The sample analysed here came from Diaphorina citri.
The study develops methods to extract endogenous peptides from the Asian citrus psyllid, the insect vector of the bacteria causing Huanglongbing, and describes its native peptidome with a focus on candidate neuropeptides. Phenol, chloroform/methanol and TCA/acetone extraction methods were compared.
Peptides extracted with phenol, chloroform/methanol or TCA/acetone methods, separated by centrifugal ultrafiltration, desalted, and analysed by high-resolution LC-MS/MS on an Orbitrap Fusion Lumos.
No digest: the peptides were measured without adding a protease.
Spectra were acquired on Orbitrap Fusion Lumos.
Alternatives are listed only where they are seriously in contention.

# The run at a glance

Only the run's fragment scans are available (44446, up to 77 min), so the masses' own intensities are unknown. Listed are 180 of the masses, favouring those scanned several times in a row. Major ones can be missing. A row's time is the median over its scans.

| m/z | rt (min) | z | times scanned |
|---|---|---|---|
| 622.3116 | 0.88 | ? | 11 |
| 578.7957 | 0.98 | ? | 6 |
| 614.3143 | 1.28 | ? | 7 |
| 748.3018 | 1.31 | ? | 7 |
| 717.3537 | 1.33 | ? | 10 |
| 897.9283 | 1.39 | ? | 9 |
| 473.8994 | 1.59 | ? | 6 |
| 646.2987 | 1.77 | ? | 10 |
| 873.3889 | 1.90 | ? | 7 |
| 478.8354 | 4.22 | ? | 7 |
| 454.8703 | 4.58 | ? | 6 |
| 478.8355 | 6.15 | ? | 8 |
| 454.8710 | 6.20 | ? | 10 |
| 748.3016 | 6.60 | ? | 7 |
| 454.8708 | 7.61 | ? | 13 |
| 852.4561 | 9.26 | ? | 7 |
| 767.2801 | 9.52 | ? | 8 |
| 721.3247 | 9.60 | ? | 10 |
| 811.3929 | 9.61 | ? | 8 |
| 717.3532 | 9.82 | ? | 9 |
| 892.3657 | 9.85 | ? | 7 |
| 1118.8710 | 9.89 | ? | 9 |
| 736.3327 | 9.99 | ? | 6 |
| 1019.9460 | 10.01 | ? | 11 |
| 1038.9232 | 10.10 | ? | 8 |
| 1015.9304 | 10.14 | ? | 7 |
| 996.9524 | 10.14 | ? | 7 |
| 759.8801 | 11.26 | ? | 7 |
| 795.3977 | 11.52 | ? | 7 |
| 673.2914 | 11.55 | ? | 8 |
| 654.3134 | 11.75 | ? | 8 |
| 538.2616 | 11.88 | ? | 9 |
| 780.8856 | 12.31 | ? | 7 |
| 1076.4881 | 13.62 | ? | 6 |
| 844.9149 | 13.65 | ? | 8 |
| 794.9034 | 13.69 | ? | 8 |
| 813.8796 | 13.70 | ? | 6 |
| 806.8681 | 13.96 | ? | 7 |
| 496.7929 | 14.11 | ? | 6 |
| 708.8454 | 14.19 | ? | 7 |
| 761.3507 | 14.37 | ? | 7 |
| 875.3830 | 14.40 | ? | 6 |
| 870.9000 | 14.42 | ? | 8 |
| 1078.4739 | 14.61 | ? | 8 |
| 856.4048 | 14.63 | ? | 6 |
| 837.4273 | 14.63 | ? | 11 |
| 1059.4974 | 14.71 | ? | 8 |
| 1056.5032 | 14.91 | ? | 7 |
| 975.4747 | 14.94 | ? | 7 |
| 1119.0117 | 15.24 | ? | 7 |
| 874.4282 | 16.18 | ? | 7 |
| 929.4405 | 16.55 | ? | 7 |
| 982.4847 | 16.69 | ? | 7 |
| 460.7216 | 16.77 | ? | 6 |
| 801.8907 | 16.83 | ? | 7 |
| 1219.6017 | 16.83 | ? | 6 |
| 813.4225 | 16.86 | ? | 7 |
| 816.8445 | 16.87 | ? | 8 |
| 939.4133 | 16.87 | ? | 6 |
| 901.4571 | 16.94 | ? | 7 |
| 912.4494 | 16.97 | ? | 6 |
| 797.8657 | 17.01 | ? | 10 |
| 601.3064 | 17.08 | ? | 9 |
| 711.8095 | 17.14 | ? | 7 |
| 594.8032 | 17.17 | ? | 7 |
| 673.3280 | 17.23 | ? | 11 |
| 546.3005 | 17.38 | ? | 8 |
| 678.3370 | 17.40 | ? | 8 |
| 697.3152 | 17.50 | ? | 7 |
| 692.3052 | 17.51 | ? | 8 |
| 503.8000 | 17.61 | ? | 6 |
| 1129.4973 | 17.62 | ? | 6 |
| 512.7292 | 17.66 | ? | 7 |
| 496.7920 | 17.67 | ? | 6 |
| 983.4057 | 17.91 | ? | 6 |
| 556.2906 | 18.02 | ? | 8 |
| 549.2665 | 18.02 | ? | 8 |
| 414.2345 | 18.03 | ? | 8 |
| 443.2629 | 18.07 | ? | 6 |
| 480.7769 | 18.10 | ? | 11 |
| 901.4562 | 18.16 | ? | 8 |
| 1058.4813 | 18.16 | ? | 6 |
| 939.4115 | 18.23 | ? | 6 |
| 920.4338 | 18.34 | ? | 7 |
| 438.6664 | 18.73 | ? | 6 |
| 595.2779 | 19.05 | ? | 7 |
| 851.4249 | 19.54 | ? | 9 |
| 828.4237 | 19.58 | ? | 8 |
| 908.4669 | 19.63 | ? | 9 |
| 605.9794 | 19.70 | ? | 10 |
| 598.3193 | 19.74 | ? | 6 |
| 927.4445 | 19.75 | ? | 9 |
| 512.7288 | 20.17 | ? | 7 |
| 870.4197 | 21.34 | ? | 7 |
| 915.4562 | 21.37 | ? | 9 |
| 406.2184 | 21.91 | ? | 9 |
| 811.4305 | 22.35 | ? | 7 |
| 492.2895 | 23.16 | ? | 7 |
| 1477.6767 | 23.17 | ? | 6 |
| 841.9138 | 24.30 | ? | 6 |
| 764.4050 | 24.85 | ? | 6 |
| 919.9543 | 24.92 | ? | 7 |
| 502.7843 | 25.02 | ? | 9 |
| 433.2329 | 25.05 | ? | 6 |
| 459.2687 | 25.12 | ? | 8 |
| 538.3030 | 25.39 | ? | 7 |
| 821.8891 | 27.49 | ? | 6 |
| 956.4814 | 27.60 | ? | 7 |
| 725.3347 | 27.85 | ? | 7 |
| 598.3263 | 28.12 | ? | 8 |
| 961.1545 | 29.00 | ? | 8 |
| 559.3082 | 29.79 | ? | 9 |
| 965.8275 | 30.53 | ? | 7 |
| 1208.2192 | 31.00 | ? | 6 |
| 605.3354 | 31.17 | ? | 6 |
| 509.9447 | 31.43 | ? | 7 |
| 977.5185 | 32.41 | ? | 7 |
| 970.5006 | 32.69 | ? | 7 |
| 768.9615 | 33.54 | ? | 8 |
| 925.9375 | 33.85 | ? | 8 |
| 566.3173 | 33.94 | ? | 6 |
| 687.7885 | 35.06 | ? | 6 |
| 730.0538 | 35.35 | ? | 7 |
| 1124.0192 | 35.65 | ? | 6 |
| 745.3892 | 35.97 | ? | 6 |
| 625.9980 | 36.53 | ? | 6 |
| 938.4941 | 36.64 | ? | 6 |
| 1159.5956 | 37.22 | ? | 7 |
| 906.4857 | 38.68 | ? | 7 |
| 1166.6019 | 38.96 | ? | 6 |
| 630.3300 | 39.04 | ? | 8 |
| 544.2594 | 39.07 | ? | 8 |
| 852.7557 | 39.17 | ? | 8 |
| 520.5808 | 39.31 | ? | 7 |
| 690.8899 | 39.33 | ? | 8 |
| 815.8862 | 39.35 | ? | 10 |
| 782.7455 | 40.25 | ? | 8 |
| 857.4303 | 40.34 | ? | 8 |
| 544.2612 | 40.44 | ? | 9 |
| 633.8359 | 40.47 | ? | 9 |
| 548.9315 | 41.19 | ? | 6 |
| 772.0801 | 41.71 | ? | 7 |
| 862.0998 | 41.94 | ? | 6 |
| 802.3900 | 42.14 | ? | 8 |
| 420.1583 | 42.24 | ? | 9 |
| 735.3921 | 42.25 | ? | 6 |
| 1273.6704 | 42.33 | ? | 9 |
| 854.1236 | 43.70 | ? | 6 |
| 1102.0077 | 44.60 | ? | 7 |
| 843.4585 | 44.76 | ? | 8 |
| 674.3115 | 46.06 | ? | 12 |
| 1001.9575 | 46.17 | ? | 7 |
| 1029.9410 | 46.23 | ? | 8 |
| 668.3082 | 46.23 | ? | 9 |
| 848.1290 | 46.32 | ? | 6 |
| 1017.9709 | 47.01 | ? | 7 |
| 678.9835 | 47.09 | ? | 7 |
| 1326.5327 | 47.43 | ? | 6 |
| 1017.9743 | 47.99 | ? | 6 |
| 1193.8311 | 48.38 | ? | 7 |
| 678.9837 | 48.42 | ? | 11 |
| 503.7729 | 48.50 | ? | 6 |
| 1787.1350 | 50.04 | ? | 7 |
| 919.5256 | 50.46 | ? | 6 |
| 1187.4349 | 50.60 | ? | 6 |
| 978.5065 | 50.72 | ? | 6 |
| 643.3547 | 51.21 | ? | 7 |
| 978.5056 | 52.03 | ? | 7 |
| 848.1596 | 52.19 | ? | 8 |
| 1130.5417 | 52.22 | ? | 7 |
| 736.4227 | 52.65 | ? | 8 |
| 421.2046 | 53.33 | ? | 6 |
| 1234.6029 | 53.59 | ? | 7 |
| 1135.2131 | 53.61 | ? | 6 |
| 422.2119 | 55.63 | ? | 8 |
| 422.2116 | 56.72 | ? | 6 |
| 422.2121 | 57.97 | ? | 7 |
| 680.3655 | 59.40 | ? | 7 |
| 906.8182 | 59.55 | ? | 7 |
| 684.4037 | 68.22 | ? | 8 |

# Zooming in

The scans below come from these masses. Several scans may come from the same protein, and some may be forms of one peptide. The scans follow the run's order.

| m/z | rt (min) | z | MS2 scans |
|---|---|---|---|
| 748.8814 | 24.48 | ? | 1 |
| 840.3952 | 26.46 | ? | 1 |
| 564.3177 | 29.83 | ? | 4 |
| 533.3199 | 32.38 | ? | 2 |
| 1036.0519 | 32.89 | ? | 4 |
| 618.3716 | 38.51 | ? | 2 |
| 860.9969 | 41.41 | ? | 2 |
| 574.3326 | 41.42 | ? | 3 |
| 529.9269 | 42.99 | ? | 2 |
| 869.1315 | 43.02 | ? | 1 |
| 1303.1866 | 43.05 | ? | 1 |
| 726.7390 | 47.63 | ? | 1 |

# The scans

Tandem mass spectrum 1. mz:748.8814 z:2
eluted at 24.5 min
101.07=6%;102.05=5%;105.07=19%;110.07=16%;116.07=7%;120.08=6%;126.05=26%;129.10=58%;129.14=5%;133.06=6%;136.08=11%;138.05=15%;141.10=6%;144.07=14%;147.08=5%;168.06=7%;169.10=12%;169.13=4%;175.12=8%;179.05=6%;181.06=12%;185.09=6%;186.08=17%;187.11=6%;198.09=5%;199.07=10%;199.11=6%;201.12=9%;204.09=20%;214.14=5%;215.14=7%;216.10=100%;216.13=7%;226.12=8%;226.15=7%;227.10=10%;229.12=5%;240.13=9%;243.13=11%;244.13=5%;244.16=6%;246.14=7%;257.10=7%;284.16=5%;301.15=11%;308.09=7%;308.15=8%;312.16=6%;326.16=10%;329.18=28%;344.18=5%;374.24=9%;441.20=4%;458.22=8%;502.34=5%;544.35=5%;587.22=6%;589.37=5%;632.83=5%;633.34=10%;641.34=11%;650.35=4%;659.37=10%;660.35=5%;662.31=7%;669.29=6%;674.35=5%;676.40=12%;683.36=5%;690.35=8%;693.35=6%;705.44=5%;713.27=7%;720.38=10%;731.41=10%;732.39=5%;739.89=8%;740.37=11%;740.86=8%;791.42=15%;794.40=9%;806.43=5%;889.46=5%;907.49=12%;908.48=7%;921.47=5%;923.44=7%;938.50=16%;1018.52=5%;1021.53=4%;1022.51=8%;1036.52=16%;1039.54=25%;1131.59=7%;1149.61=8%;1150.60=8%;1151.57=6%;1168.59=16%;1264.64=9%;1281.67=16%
Explained peaks:
ion	m/z
y_1	133.06
y_2	246.14
y_3	374.24
y_4	502.34
y_5	589.37
y_6	676.40
y_7	791.42
y_8	938.50
y_9	1039.54
y_10	1168.59
y_11	1281.67
y_11(2+)	641.34
b_2	216.10
b_3	329.18
b_4	458.22
y_2-NH3	229.12
y_6-NH3	659.37
y_8-NH3	921.47
y_9-H2O	1021.53
y_9-NH3	1022.51
y_10-NH3	1151.57
y_11-NH3	1264.64
y_11-NH3(2+)	632.83
b_2-H2O	198.09
b_2-NH3	199.07
b_3-NH3	312.16
b_4-NH3	441.20
p-H2O(2+)	739.89
p-NH3(2+)	740.37
int(LET)	344.18
imm. Q	101.07
imm. E	102.05
imm. F	120.08
Shortlist:
1. SQLETFDSSKKLN	confident, 99%

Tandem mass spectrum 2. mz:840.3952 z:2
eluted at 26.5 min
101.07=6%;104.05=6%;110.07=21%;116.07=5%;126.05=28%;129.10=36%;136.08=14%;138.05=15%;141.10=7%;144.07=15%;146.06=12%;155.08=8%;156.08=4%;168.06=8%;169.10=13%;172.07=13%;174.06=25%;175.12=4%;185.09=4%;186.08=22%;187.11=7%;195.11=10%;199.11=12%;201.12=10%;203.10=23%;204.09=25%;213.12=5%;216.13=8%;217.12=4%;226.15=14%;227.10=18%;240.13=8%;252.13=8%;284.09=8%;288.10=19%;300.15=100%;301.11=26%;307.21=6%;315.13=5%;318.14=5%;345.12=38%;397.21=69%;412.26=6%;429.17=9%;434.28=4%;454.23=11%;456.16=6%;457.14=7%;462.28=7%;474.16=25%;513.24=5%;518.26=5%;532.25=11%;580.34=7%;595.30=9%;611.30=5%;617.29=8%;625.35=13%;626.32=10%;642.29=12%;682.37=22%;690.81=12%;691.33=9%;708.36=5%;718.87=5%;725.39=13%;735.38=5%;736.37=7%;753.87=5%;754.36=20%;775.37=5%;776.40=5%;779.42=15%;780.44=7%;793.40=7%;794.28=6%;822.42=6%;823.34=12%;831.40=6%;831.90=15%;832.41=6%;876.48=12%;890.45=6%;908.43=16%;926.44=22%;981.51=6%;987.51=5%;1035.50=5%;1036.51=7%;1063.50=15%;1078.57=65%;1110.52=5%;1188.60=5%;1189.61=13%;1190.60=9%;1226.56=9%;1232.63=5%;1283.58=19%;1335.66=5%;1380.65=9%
Explained peaks:
ion	m/z
y_2	203.10
y_3	300.15
y_4	397.21
y_5	454.23
y_6	617.29
y_9	981.51
y_10	1078.57
y_12	1335.66
y_14(2+)	753.87
b_1	174.06
b_2	288.10
b_3	345.12
b_4	474.16
b_8	926.44
b_9	1063.50
b_9(2+)	532.25
b_10	1226.56
b_11	1283.58
b_11(2+)	642.29
b_12	1380.65
b_12(2+)	690.81
y_2-H2O	185.09
y_11-NH3(2+)	595.30
b_4-NH3	457.14
b_8-H2O	908.43
a_1	146.06
a_9	1035.50
int(GP)	155.08
int(NG)	172.07
int(PP)	195.11
int(PK)	226.15
int(GPP)	252.13
int(NGE)	301.11
int(GEQ)	315.13
int(YGP)	318.14
int(NGEQ)	429.17
int(PKVH)	462.28
int(PKVHY)	625.35
int(PKVHYG)	682.37
imm. Q	101.07
imm. M	104.05
imm. H	110.07
imm. Y	136.08
a_9 iso1	1036.51
Shortlist:
1. (+42.01)-MNGEQPKVHYGPPPS	confident, 99%

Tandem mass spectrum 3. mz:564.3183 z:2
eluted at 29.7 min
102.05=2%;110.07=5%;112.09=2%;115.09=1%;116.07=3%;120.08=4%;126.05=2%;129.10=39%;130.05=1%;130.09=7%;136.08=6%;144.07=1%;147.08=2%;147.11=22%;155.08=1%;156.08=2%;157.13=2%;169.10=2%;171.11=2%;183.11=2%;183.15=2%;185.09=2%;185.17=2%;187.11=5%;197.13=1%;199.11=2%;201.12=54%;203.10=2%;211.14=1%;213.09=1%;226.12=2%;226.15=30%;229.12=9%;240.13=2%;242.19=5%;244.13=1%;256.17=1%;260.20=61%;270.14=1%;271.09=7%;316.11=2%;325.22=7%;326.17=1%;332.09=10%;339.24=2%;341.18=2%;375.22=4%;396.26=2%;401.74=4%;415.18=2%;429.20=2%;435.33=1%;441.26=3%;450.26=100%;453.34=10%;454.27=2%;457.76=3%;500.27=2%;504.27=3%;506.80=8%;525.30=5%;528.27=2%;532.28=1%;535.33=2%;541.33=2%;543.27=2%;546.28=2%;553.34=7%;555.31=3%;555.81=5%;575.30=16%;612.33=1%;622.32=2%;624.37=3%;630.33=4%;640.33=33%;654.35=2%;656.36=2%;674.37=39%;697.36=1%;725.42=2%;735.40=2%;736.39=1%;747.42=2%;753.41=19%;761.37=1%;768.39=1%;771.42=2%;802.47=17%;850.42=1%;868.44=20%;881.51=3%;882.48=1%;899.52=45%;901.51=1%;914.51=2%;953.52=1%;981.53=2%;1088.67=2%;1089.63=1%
Explained peaks:
ion	m/z
y_1	147.11
y_2	260.20
y_3	375.22
y_4	504.27
y_5	575.30
y_6	674.37
y_7	802.47
y_7(2+)	401.74
y_8	899.52
y_8(2+)	450.26
y_9(2+)	506.80
b_2	229.12
b_3	326.17
b_4	454.27
b_5	553.34
b_6	624.37
b_7	753.41
b_8	868.44
b_9	981.53
y_1-H2O	129.10
y_1-NH3	130.09
y_2-H2O	242.19
y_6-H2O	656.36
y_8-H2O	881.51
y_8-NH3	882.48
y_8-H2O(2+)	441.26
b_5-H2O	535.33
b_7-H2O	735.40
b_7-NH3	736.39
b_8-H2O	850.42
a_2	201.12
a_7	725.42
a_9	953.52
p-H2O(2+)	555.31
p-NH3(2+)	555.81
int(VA)	171.11
int(LP-CO)	183.15
int(LP)	211.14
int(PK)	226.15
int(AED)	316.11
int(PKV)	325.22
int(LPK)	339.24
int(PKVA)	396.26
int(VAED)	415.18
int(PKVAE)	525.30
int(PKVAED)	640.33
imm. E	102.05
Shortlist:
1. DLPKVAEDLK	confident, 99%

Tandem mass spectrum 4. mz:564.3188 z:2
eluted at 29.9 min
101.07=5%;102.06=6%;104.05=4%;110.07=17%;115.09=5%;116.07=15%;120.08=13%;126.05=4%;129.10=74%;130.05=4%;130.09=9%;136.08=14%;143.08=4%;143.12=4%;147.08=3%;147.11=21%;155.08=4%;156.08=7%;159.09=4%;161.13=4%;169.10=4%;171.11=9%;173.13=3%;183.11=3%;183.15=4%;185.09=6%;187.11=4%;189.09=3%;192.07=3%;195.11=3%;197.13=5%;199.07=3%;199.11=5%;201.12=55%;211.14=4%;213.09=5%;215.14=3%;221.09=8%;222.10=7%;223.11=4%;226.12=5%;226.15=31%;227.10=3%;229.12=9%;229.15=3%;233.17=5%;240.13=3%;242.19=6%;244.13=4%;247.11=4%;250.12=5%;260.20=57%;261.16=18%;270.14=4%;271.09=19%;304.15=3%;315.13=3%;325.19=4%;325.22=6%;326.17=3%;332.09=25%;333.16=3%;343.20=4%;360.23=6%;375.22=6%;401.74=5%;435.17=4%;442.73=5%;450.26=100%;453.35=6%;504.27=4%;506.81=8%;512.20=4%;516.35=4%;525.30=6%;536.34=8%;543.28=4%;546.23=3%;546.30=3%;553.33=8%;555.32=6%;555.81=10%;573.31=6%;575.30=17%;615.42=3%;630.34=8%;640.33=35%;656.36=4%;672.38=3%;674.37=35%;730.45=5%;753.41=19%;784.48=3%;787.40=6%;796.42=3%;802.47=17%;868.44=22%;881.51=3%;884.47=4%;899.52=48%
Same precursor as scan 3 and at about the same time. Recurring here: that scan's y_4, y_5, y_6, y_7, y_7(2+), y_8, y_8(2+) and y_9(2+).
Explained peaks:
ion	m/z
y_1	147.11
y_2	260.20
y_3	375.22
y_4	504.27
y_5	575.30
y_6	674.37
y_7	802.47
y_7(2+)	401.74
y_8	899.52
y_8(2+)	450.26
y_9(2+)	506.81
b_2	229.12
b_3	326.17
b_5	553.33
b_7	753.41
b_8	868.44
y_1-H2O	129.10
y_1-NH3	130.09
y_2-H2O	242.19
y_6-H2O	656.36
y_8-H2O	881.51
a_2	201.12
p-H2O(2+)	555.32
p-NH3(2+)	555.81
int(VA-CO)	143.12
int(VA)	171.11
int(LP-CO)	183.15
int(LP)	211.14
int(PK)	226.15
int(PKV)	325.22
int(PKVAE)	525.30
int(PKVAED)	640.33
imm. E	102.06
Shortlist:
1. DLPKVAEDLK	confident, 99%

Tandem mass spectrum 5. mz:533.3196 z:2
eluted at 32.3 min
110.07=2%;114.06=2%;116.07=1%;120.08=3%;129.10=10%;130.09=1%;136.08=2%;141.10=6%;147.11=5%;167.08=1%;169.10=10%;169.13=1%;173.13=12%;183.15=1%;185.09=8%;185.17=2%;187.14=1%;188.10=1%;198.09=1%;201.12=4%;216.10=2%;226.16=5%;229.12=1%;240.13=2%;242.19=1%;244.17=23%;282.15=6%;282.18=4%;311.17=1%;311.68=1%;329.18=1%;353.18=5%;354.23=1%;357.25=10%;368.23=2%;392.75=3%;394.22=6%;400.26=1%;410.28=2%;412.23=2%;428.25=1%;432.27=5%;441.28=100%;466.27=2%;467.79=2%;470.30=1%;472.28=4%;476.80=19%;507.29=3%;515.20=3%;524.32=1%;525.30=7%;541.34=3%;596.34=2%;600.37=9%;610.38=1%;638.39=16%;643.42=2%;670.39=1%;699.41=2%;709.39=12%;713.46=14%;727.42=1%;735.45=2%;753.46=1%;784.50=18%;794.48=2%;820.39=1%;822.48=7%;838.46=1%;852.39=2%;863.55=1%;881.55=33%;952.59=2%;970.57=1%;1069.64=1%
Explained peaks:
ion	m/z
y_1	147.11
y_2	244.17
y_3	357.25
y_4	472.28
y_5	600.37
y_6	713.46
y_7	784.50
y_7(2+)	392.75
y_8	881.55
y_8(2+)	441.28
y_9	952.59
y_9(2+)	476.80
b_1	114.06
b_2	185.09
b_3	282.15
b_4	353.18
b_5	466.27
b_7	709.39
b_8	822.48
y_1-H2O	129.10
y_1-NH3	130.09
y_2-H2O	226.16
y_8-H2O	863.55
y_8-H2O(2+)	432.27
y_9-H2O(2+)	467.79
b_2-H2O	167.08
a_8	794.48
p-H2O(2+)	524.32
int(AP-CO)	141.10
int(AP)	169.10
int(DL-CO)	201.12
int(DL)	229.12
int(APA)	240.13
int(LK)	242.19
int(PAL)	282.18
int(ALKD)	428.25
int(LKDL)	470.30
int(PALKD)	525.30
int(PALKDL)	638.39
Shortlist:
1. (+42.01)-AAPALKDLPK	confident, 99%

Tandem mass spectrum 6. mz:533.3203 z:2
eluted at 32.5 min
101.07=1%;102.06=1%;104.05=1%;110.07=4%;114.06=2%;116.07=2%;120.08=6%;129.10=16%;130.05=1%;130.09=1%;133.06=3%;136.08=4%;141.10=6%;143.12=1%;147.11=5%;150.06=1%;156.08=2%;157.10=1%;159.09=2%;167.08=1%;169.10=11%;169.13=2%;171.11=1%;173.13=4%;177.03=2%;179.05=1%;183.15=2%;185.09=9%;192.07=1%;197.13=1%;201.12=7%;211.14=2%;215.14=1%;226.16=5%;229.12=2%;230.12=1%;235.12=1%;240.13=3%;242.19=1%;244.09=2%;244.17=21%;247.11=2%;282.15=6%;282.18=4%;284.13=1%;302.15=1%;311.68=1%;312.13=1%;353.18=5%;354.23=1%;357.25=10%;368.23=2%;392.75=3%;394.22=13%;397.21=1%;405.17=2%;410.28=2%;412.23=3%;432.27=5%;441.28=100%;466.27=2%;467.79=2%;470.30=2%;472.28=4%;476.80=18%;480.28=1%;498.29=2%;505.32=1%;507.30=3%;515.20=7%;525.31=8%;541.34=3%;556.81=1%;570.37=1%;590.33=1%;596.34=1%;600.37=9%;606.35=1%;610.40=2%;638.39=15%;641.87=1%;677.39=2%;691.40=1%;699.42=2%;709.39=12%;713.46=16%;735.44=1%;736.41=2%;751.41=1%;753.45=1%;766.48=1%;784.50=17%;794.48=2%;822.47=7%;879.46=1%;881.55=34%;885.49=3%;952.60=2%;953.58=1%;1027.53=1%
Same precursor as scan 5 and at about the same time. The peaks in common include that scan's y_4, y_5, y_6, y_7, y_7(2+), y_8, y_8(2+) and y_9(2+).
Explained peaks:
ion	m/z
y_1	147.11
y_2	244.17
y_3	357.25
y_4	472.28
y_5	600.37
y_6	713.46
y_7	784.50
y_7(2+)	392.75
y_8	881.55
y_8(2+)	441.28
y_9(2+)	476.80
b_1	114.06
b_2	185.09
b_3	282.15
b_4	353.18
b_5	466.27
b_7	709.39
b_8	822.47
y_1-H2O	129.10
y_1-NH3	130.09
y_2-H2O	226.16
y_7-H2O	766.48
y_8-H2O(2+)	432.27
y_9-H2O(2+)	467.79
b_2-H2O	167.08
a_2	157.10
a_8	794.48
int(AP-CO)	141.10
int(AP)	169.10
int(LP-CO)	183.15
int(DL-CO)	201.12
int(LP)	211.14
int(DL)	229.12
int(APA)	240.13
int(LK)	242.19
int(PAL)	282.18
int(LKDL)	470.30
int(PALKD)	525.31
int(PALKDL)	638.39
Shortlist:
1. (+42.01)-AAPALKDLPK	confident, 99%

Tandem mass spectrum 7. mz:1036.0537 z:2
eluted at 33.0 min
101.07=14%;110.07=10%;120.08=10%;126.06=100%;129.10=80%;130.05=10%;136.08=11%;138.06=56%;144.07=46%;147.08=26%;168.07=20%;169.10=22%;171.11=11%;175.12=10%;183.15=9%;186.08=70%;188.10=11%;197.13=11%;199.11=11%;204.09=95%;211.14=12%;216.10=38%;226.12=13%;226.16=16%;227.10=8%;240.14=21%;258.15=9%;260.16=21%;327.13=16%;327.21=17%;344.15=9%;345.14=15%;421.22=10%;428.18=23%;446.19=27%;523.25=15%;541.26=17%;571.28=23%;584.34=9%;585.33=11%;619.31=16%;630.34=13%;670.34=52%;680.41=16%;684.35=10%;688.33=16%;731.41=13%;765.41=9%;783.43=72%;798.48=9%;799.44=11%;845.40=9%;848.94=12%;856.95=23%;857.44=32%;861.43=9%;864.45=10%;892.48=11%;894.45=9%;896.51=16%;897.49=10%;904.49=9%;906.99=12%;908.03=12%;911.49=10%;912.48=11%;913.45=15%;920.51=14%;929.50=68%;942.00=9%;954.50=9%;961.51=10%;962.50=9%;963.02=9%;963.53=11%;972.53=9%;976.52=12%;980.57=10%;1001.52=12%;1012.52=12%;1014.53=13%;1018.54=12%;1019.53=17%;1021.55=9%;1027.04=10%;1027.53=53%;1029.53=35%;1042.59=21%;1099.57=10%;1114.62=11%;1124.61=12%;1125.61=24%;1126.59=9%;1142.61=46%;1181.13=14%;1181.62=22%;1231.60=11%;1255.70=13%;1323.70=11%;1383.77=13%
Explained peaks:
ion	m/z
y_1	147.08
y_2	260.16
y_6	731.41
y_8	929.50
y_9	1042.59
y_11	1255.70
y_12	1383.77
b_2	216.10
b_3	345.14
b_4	446.19
b_6	688.33
b_9	1029.53
b_10	1142.61
b_14(2+)	799.44
b_15(2+)	856.95
b_17(2+)	963.02
y_1-NH3	130.05
y_8-H2O	911.49
y_8-NH3	912.48
b_3-H2O	327.13
b_4-H2O	428.18
b_5-H2O	541.26
b_9-NH3	1012.52
b_10-H2O	1124.61
b_12-NH3	1323.70
b_17-NH3(2+)	954.50
a_2	188.10
a_10	1114.62
p-H2O(2+)	1027.04
p-NH3(2+)	1027.53
int(NVL)	327.21
int(EDV)	344.15
int(PTKED)	571.28
int(PTKEDV)	670.34
imm. Q	101.07
Shortlist:
1. NTETLEKNVLPTKEDVLQ	confident, 99%

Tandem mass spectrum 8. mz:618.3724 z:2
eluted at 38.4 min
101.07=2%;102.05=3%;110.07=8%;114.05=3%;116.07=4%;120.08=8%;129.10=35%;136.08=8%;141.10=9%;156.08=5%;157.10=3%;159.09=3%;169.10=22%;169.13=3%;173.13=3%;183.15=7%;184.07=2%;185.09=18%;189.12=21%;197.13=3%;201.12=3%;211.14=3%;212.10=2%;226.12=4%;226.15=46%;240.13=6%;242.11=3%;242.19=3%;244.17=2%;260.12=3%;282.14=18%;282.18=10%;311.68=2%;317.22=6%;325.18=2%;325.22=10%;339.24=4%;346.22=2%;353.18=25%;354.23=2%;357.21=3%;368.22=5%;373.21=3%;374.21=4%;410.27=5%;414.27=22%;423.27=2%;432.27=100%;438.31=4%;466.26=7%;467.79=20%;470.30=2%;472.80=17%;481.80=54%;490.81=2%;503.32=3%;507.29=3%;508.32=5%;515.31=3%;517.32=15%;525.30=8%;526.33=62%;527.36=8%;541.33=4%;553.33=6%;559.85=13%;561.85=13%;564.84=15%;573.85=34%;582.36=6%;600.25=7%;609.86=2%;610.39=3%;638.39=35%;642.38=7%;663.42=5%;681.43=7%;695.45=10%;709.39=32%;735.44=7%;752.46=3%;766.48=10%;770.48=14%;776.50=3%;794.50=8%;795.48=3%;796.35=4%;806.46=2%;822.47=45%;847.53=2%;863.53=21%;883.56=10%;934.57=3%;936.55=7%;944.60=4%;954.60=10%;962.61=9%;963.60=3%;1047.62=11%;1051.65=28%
Compared with scan 6, this peptide measures about 170.10 Da heavier. Recurring here: scan 6's b_1, b_2, b_3, b_4, b_5, b_7 and b_8. Moved by the same mass: that scan's y_1 to 317.22 (y_3 here), y_2 to 414.27 (y_4 here), y_3 to 527.36 (y_5 here), y_4 to 642.38 (y_6 here), y_5 to 770.48 (y_7 here).
Explained peaks:
ion	m/z
y_2	189.12
y_3	317.22
y_4	414.27
y_5	527.36
y_6	642.38
y_7	770.48
y_8	883.56
y_9	954.60
y_10	1051.65
y_10(2+)	526.33
y_11(2+)	561.85
b_1	114.05
b_2	185.09
b_3	282.14
b_4	353.18
b_5	466.26
b_7	709.39
b_8	822.47
b_10	1047.62
b_11(2+)	573.85
y_7-H2O	752.46
y_10-H2O(2+)	517.32
y_11-NH3(2+)	553.33
b_10-H2O(2+)	515.31
b_11-H2O(2+)	564.84
a_2	157.10
a_4	325.18
p-NH3(2+)	609.86
int(AP-CO)	141.10
int(AP)	169.10
int(LP-CO)	183.15
int(LP)	211.14
int(PK)	226.15
int(APA)	240.13
int(LK)	242.19
int(PAL)	282.18
int(PKV)	325.22
int(LPK)	339.24
int(LKD)	357.21
int(PALK)	410.27
int(LKDL)	470.30
int(PALKD)	525.30
int(PALKDL)	638.39
Shortlist:
1. (+42.01)-AAPALKDLPKVA	confident, 99%

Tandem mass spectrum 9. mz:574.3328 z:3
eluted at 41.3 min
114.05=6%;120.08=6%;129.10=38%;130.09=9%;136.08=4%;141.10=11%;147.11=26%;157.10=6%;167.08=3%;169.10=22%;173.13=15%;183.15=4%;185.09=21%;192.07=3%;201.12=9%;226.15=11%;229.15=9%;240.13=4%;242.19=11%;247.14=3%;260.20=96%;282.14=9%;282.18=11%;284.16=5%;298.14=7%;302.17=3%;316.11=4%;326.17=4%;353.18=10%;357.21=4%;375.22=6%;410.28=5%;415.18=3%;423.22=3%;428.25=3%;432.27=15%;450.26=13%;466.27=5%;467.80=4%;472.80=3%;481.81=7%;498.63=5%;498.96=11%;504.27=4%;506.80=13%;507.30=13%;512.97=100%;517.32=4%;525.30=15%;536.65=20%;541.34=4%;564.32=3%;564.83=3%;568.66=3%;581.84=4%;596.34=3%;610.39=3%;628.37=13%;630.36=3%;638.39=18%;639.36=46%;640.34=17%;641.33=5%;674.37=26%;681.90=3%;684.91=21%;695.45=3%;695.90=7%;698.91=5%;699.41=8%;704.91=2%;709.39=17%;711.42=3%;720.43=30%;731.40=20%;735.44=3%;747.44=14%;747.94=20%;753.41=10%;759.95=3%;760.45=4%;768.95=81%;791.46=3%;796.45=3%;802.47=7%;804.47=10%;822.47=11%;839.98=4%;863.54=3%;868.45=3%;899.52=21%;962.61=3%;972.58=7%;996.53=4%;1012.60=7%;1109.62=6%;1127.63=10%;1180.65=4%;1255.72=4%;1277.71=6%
Compared with scan 8, this peptide measures about 485.25 Da heavier. Recurring here: scan 8's b_1, b_2, b_3, b_4, b_5, b_7 and b_8. Moved by the same mass: scan 8's y_2 to 674.37 (y_6 here), y_3 to 802.47 (y_7 here), y_4 to 899.52 (y_8 here), y_5 to 1012.60 (y_9 here), y_6 to 1127.63 (y_10 here).
Explained peaks:
ion	m/z
y_1	147.11
y_2	260.20
y_3	375.22
y_4	504.27
y_6	674.37
y_7	802.47
y_8	899.52
y_8(2+)	450.26
y_9	1012.60
y_9(2+)	506.80
y_10	1127.63
y_10(2+)	564.32
y_11	1255.72
y_11(2+)	628.37
y_12(2+)	684.91
y_13(2+)	720.43
y_14(2+)	768.95
y_14(3+)	512.97
y_15(2+)	804.47
y_15(3+)	536.65
b_1	114.05
b_2	185.09
b_3	282.14
b_4	353.18
b_5	466.27
b_7	709.39
b_8	822.47
b_14(2+)	731.40
y_1-H2O	129.10
y_1-NH3	130.09
y_2-H2O	242.19
y_3-H2O	357.21
y_10-H2O	1109.62
y_13-H2O(2+)	711.42
y_14-H2O(2+)	759.95
b_2-H2O	167.08
a_2	157.10
int(AP-CO)	141.10
int(AP)	169.10
int(PK)	226.15
int(APA)	240.13
int(PAL)	282.18
int(AED)	316.11
int(DLP)	326.17
int(PALK)	410.28
int(VAED)	415.18
int(PALKD)	525.30
int(PALKDL)	638.39
y_14-H2O(2+) iso1	760.45
Shortlist:
1. (+42.01)-AAPALKDLPKVAEDLK	confident, 99%

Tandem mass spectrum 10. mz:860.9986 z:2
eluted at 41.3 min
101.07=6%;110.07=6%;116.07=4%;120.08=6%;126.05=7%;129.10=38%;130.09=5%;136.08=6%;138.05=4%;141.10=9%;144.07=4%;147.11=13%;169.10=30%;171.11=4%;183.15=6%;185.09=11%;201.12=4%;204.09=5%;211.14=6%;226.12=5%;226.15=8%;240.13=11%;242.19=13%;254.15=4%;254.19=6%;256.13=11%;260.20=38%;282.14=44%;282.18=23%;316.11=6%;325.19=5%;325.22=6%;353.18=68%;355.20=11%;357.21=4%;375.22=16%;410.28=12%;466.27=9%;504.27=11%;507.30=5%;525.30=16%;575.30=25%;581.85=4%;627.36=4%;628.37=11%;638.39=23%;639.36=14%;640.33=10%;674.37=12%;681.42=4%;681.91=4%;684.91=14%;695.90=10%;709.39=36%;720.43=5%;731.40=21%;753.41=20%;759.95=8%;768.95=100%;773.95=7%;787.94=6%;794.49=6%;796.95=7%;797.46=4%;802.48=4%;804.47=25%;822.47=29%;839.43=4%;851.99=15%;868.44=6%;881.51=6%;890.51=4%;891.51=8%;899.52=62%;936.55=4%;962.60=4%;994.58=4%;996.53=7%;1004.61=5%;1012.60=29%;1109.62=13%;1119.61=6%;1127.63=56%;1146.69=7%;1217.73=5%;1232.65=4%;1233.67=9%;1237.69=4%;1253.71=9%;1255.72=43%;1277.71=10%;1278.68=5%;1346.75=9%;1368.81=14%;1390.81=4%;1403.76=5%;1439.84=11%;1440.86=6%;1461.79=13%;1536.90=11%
The same neutral mass as scan 9, at another charge and at about the same time. The peaks in common include scan 9's y_9, y_10, y_11, y_11(2+), y_12(2+), y_13(2+), y_14(2+) and y_15(2+).
Explained peaks:
ion	m/z
y_1	147.11
y_2	260.20
y_3	375.22
y_4	504.27
y_5	575.30
y_6	674.37
y_8	899.52
y_9	1012.60
y_10	1127.63
y_11	1255.72
y_11(2+)	628.37
y_12	1368.81
y_12(2+)	684.91
y_13	1439.84
y_13(2+)	720.43
y_14	1536.90
y_14(2+)	768.95
y_15(2+)	804.47
b_2	185.09
b_3	282.14
b_4	353.18
b_5	466.27
b_7	709.39
b_8	822.47
b_11	1146.69
b_12	1217.73
b_13	1346.75
b_14	1461.79
b_14(2+)	731.40
b_15(2+)	787.94
y_1-H2O	129.10
y_1-NH3	130.09
y_2-H2O	242.19
y_3-H2O	357.21
y_8-H2O	881.51
y_9-H2O	994.58
y_10-H2O	1109.62
y_14-H2O(2+)	759.95
a_3	254.15
a_4	325.19
p-H2O(2+)	851.99
int(AP-CO)	141.10
int(AP)	169.10
int(VA)	171.11
int(LP-CO)	183.15
int(LP)	211.14
int(PK)	226.15
int(APA)	240.13
int(PAL)	282.18
int(AED)	316.11
int(PKV)	325.22
int(PALK)	410.28
int(PALKD)	525.30
int(PALKDL)	638.39
int(PKVAED)	640.33
Shortlist:
1. (+42.01)-AAPALKDLPKVAEDLK	confident, 99%

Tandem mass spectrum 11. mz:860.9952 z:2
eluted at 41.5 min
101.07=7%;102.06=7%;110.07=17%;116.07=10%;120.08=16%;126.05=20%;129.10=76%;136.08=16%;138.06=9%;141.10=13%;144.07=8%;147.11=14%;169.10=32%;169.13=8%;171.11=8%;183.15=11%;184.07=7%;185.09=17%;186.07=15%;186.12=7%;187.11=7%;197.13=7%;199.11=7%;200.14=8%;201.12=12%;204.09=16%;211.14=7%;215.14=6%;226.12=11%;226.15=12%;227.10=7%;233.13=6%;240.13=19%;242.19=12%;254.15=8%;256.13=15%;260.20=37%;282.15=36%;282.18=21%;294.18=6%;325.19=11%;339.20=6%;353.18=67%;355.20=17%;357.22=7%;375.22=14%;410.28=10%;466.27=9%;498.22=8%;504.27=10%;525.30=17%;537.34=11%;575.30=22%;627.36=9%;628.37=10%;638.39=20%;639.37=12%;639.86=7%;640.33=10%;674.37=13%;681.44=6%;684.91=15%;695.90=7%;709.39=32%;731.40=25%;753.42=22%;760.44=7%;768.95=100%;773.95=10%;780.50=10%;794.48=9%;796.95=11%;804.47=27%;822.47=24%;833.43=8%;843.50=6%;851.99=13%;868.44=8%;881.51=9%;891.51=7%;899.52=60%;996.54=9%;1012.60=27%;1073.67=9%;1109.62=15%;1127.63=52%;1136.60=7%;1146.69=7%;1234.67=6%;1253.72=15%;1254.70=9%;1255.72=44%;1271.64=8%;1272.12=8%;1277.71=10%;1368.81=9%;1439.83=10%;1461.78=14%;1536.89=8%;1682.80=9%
Same neutral mass as scan 9, in a different charge state and at about the same time. The peaks in common include scan 9's y_8, y_9, y_10, y_11, y_11(2+), y_12(2+), y_14(2+) and y_15(2+).
Explained peaks:
ion	m/z
y_1	147.11
y_2	260.20
y_3	375.22
y_4	504.27
y_5	575.30
y_6	674.37
y_8	899.52
y_9	1012.60
y_10	1127.63
y_11	1255.72
y_11(2+)	628.37
y_12	1368.81
y_12(2+)	684.91
y_13	1439.83
y_14	1536.89
y_14(2+)	768.95
y_15(2+)	804.47
b_2	185.09
b_3	282.15
b_4	353.18
b_5	466.27
b_7	709.39
b_8	822.47
b_11	1146.69
b_14	1461.78
b_14(2+)	731.40
y_1-H2O	129.10
y_2-H2O	242.19
y_3-H2O	357.22
y_8-H2O	881.51
y_10-H2O	1109.62
y_14-NH3(2+)	760.44
a_3	254.15
a_4	325.19
a_8	794.48
p-H2O(2+)	851.99
int(AP-CO)	141.10
int(AP)	169.10
int(VA)	171.11
int(LP-CO)	183.15
int(LP)	211.14
int(PK)	226.15
int(APA)	240.13
int(PAL)	282.18
int(PALK)	410.28
int(PALKD)	525.30
int(PALKDL)	638.39
int(PKVAED)	640.33
imm. E	102.06
Shortlist:
1. (+42.01)-AAPALKDLPKVAEDLK	confident, 99%

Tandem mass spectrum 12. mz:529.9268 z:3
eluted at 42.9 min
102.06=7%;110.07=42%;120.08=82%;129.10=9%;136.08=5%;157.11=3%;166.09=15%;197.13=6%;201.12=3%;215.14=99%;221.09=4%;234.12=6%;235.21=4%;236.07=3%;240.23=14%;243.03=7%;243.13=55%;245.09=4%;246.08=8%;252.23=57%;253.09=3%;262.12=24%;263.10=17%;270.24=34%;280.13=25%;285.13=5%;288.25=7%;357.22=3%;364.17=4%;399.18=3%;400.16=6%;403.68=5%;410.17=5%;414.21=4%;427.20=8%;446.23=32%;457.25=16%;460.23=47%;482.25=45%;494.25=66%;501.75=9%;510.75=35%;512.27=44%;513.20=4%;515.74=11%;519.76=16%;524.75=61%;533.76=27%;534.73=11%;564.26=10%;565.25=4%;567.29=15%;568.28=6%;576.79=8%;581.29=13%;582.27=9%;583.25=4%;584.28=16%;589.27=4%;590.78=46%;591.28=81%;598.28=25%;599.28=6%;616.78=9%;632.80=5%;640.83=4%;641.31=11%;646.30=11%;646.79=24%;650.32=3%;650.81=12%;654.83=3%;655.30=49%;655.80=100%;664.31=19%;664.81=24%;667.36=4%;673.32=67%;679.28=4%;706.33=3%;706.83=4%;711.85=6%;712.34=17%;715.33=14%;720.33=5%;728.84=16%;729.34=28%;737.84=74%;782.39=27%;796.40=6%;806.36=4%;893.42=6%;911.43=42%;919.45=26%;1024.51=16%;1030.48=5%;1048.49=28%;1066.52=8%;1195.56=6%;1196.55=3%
Explained peaks:
ion	m/z
y_1	166.09
y_2	280.13
y_3	427.20
y_4	564.26
y_5	679.28
y_9(2+)	616.78
y_10(2+)	673.32
y_11(2+)	737.84
b_2	243.13
b_8	1024.51
b_9(2+)	581.29
b_10(2+)	654.83
b_11(2+)	711.85
y_2-H2O	262.12
y_2-NH3	263.10
y_3-NH3	410.17
y_10-H2O(2+)	664.31
y_10-NH3(2+)	664.81
y_11-H2O(2+)	728.84
y_11-NH3(2+)	729.34
a_2	215.14
int(LSR)	357.22
int(HFN)	399.18
int(DHF)	400.16
imm. E	102.06
imm. H	110.07
imm. F	120.08
imm. Y	136.08
Shortlist:
1. IELSRFYDHFNF	confident, 99%

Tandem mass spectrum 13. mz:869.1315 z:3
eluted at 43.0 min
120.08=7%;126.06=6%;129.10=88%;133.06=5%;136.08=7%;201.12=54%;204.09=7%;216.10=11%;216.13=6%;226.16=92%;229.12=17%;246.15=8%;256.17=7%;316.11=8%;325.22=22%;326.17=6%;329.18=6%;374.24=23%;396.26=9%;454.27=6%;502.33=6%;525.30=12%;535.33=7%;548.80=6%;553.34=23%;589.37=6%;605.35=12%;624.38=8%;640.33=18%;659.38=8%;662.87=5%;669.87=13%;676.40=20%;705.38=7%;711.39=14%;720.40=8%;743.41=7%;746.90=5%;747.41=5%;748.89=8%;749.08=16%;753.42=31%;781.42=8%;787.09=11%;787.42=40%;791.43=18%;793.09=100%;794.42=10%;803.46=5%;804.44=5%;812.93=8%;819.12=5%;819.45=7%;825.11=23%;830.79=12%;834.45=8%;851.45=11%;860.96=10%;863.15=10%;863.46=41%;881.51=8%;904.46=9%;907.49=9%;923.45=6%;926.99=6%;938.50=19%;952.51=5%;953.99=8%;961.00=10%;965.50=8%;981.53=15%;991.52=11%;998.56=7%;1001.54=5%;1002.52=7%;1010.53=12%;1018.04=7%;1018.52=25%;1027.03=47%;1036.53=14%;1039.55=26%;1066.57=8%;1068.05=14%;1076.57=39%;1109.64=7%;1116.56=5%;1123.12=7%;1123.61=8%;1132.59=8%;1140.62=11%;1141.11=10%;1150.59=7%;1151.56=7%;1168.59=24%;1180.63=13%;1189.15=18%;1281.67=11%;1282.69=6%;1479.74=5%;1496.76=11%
Relative to scan 1, the neutral mass is about 1108.62 Da heavier. The peaks in common include that scan's y_4, y_5, y_6, y_7, y_8, y_9, y_10 and y_11.
Explained peaks:
ion	m/z
y_1	133.06
y_2	246.15
y_3	374.24
y_4	502.33
y_5	589.37
y_6	676.40
y_7	791.43
y_8	938.50
y_9	1039.55
y_10	1168.59
y_11	1281.67
y_13	1496.76
y_13(2+)	748.89
y_14(2+)	812.93
y_16(2+)	926.99
y_17(2+)	991.52
y_18(2+)	1027.03
y_19(2+)	1076.57
y_20(2+)	1140.62
y_21(2+)	1189.15
y_21(3+)	793.09
y_22(3+)	830.79
b_2	229.12
b_3	326.17
b_4	454.27
b_5	553.34
b_6	624.38
b_7	753.42
b_9	981.53
b_10	1109.64
b_12(2+)	662.87
b_15(2+)	834.45
b_17(2+)	965.50
b_20(2+)	1116.56
b_21(2+)	1180.63
y_6-NH3	659.38
y_10-H2O	1150.59
y_10-NH3	1151.56
y_13-NH3	1479.74
y_15-NH3(2+)	860.96
y_18-NH3(2+)	1018.52
y_19-NH3(2+)	1068.05
b_5-H2O	535.33
a_2	201.12
p-NH3(3+)	863.46
int(SQ)	216.10
int(KS)	216.13
int(PK)	226.16
int(AED)	316.11
int(PKV)	325.22
int(SQL)	329.18
int(PKVA)	396.26
int(PKVAE)	525.30
int(PKVAED)	640.33
imm. F	120.08
Shortlist:
1. DLPKVAEDLKSQLETFDSSKKLN	confident, 99%

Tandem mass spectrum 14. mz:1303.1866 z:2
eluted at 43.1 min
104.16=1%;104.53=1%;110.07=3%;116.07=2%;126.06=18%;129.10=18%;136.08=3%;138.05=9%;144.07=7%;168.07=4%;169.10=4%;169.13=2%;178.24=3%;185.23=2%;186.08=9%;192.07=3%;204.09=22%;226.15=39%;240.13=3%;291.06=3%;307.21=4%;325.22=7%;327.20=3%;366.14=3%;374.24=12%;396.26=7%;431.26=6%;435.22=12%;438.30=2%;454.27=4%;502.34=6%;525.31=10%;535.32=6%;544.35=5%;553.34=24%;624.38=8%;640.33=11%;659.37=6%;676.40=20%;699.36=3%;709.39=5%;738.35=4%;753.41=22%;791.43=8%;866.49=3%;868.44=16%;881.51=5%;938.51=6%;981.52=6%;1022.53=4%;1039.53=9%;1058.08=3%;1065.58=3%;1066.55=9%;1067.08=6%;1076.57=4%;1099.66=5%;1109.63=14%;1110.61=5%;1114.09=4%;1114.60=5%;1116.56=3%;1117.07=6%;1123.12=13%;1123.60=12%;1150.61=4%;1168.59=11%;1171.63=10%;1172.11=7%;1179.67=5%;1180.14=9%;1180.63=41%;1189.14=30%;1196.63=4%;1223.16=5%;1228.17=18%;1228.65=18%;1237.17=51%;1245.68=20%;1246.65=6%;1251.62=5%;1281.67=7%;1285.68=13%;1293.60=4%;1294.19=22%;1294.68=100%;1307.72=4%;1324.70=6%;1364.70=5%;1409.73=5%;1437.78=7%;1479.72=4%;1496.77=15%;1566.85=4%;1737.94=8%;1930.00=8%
The same neutral mass as scan 13, in a different charge state and at about the same time. Recurring here: scan 13's y_7, y_8, y_9, y_10, y_11, y_13, y_19(2+) and y_21(2+).
Explained peaks:
ion	m/z
y_3	374.24
y_4	502.34
y_6	676.40
y_7	791.43
y_8	938.51
y_9	1039.53
y_10	1168.59
y_11	1281.67
y_12	1409.73
y_13	1496.77
y_15	1737.94
y_19(2+)	1076.57
y_21(2+)	1189.14
y_22(2+)	1245.68
b_4	454.27
b_5	553.34
b_6	624.38
b_7	753.41
b_8	868.44
b_9	981.52
b_10	1109.63
b_12	1324.70
b_13	1437.78
b_14	1566.85
b_17	1930.00
b_20(2+)	1116.56
b_21(2+)	1180.63
b_22(2+)	1237.17
y_6-NH3	659.37
y_9-NH3	1022.53
y_13-NH3	1479.72
y_21-H2O(2+)	1180.14
b_5-H2O	535.32
b_21-H2O(2+)	1171.63
b_21-NH3(2+)	1172.11
b_22-H2O(2+)	1228.17
b_22-NH3(2+)	1228.65
p-H2O(2+)	1294.19
p-NH3(2+)	1294.68
int(PK)	226.15
int(PKV)	325.22
int(PKVA)	396.26
int(SSKK)	431.26
int(PKVAED)	640.33
b_20(2+) iso1	1117.07
Shortlist:
1. DLPKVAEDLKSQLETFDSSKKLN	confident, 99%

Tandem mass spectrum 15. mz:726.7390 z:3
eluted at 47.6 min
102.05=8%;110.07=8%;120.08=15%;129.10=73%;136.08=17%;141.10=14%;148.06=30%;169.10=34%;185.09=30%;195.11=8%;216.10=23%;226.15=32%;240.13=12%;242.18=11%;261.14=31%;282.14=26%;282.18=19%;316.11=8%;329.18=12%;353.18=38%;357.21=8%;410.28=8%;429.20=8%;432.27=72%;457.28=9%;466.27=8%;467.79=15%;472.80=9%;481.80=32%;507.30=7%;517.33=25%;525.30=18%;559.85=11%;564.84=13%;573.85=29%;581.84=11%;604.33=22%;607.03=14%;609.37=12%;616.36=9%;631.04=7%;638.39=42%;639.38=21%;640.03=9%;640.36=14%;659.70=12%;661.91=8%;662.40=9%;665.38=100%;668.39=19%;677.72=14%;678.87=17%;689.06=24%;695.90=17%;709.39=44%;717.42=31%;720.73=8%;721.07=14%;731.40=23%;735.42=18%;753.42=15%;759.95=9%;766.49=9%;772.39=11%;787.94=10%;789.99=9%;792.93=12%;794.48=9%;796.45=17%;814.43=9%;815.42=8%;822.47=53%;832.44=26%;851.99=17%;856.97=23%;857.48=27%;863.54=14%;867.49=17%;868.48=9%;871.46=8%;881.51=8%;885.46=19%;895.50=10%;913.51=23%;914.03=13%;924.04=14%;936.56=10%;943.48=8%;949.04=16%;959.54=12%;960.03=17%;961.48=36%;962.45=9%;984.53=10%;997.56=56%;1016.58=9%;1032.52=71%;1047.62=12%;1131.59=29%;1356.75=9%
Relative to scan 10, the neutral mass is about 457.21 Da heavier. The peaks in common include scan 10's b_2, b_3, b_4, b_5, b_7, b_8, b_14(2+) and b_15(2+). Moved by the same mass: that scan's y_1 to 604.33 (y_5 here), y_2 to 717.42 (y_6 here), y_3 to 832.44 (y_7 here), y_4 to 961.48 (y_8 here), y_5 to 1032.52 (y_9 here).
Explained peaks:
ion	m/z
y_1	148.06
y_2	261.14
y_5	604.33
y_6	717.42
y_7	832.44
y_8	961.48
y_9	1032.52
y_10	1131.59
y_12	1356.75
y_12(2+)	678.87
y_13(2+)	735.42
y_14(2+)	792.93
y_15(2+)	856.97
y_16(2+)	913.51
y_17(2+)	949.04
y_18(2+)	997.56
y_19(3+)	689.06
b_2	185.09
b_3	282.14
b_4	353.18
b_5	466.27
b_7	709.39
b_8	822.47
b_10	1047.62
b_11(2+)	573.85
b_12(2+)	609.37
b_14(2+)	731.40
b_15(2+)	787.94
b_16(2+)	851.99
b_17(2+)	895.50
b_18(2+)	959.54
y_7-H2O	814.43
y_7-NH3	815.42
y_8-H2O	943.48
b_11-H2O(2+)	564.84
b_13-NH3(2+)	665.38
p-H2O(3+)	720.73
p-NH3(3+)	721.07
int(AP-CO)	141.10
int(AP)	169.10
int(SQ)	216.10
int(PK)	226.15
int(APA)	240.13
int(LK)	242.18
int(PAL)	282.18
int(AED)	316.11
int(SQL)	329.18
int(LKD)	357.21
int(PALK)	410.28
int(AEDL)	429.20
int(LKSQ)	457.28
int(PALKD)	525.30
int(PALKDL)	638.39
imm. E	102.05
y_15(2+) iso1	857.48
Shortlist:
1. (+42.01)-AAPALKDLPKVAEDLKSQLE	confident, 99%

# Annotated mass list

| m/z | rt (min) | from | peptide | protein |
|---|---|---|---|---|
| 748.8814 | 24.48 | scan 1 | SQLETFDSSKKLN | Thymosin beta-like (A0A1S3DTB0) |
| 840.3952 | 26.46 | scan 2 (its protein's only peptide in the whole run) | (+42.01)-MNGEQPKVHYGPPPS | Lipopolysaccharide-induced tumor necrosis factor-alpha factor homolog (A0A1S3DI77) (rests on one peptide) |
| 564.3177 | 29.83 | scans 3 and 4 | DLPKVAEDLK | Thymosin beta-like (A0A1S3DTB0) |
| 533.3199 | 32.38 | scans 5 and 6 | (+42.01)-AAPALKDLPK | Thymosin beta-like (A0A1S3DTB0) |
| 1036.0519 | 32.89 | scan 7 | NTETLEKNVLPTKEDVLQ | Thymosin beta-like (A0A1S3DTB0) |
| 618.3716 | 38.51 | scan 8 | (+42.01)-AAPALKDLPKVA | Thymosin beta-like (A0A1S3DTB0) |
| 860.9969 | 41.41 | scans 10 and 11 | (+42.01)-AAPALKDLPKVAEDLK | Thymosin beta-like (A0A1S3DTB0) |
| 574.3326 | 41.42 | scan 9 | (+42.01)-AAPALKDLPKVAEDLK | Thymosin beta-like (A0A1S3DTB0) |
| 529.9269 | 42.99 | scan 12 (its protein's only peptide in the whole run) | IELSRFYDHFNF | IDLSRF-like peptide isoform X1 (A0A3Q0IK32) (rests on one peptide) |
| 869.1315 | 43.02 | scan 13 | DLPKVAEDLKSQLETFDSSKKLN | Thymosin beta-like (A0A1S3DTB0) |
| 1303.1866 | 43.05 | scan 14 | DLPKVAEDLKSQLETFDSSKKLN | Thymosin beta-like (A0A1S3DTB0) |
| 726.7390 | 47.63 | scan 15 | (+42.01)-AAPALKDLPKVAEDLKSQLE | Thymosin beta-like (A0A1S3DTB0) |

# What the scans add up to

- Scans 1, 3, 4, 5, 6, 7, 8, 9, 10, 11, 13, 14 and 15: 8 peptides of Thymosin beta-like (LOC103524327, A0A1S3DTB0). These scans cover residues 2-48 of its 85 residues.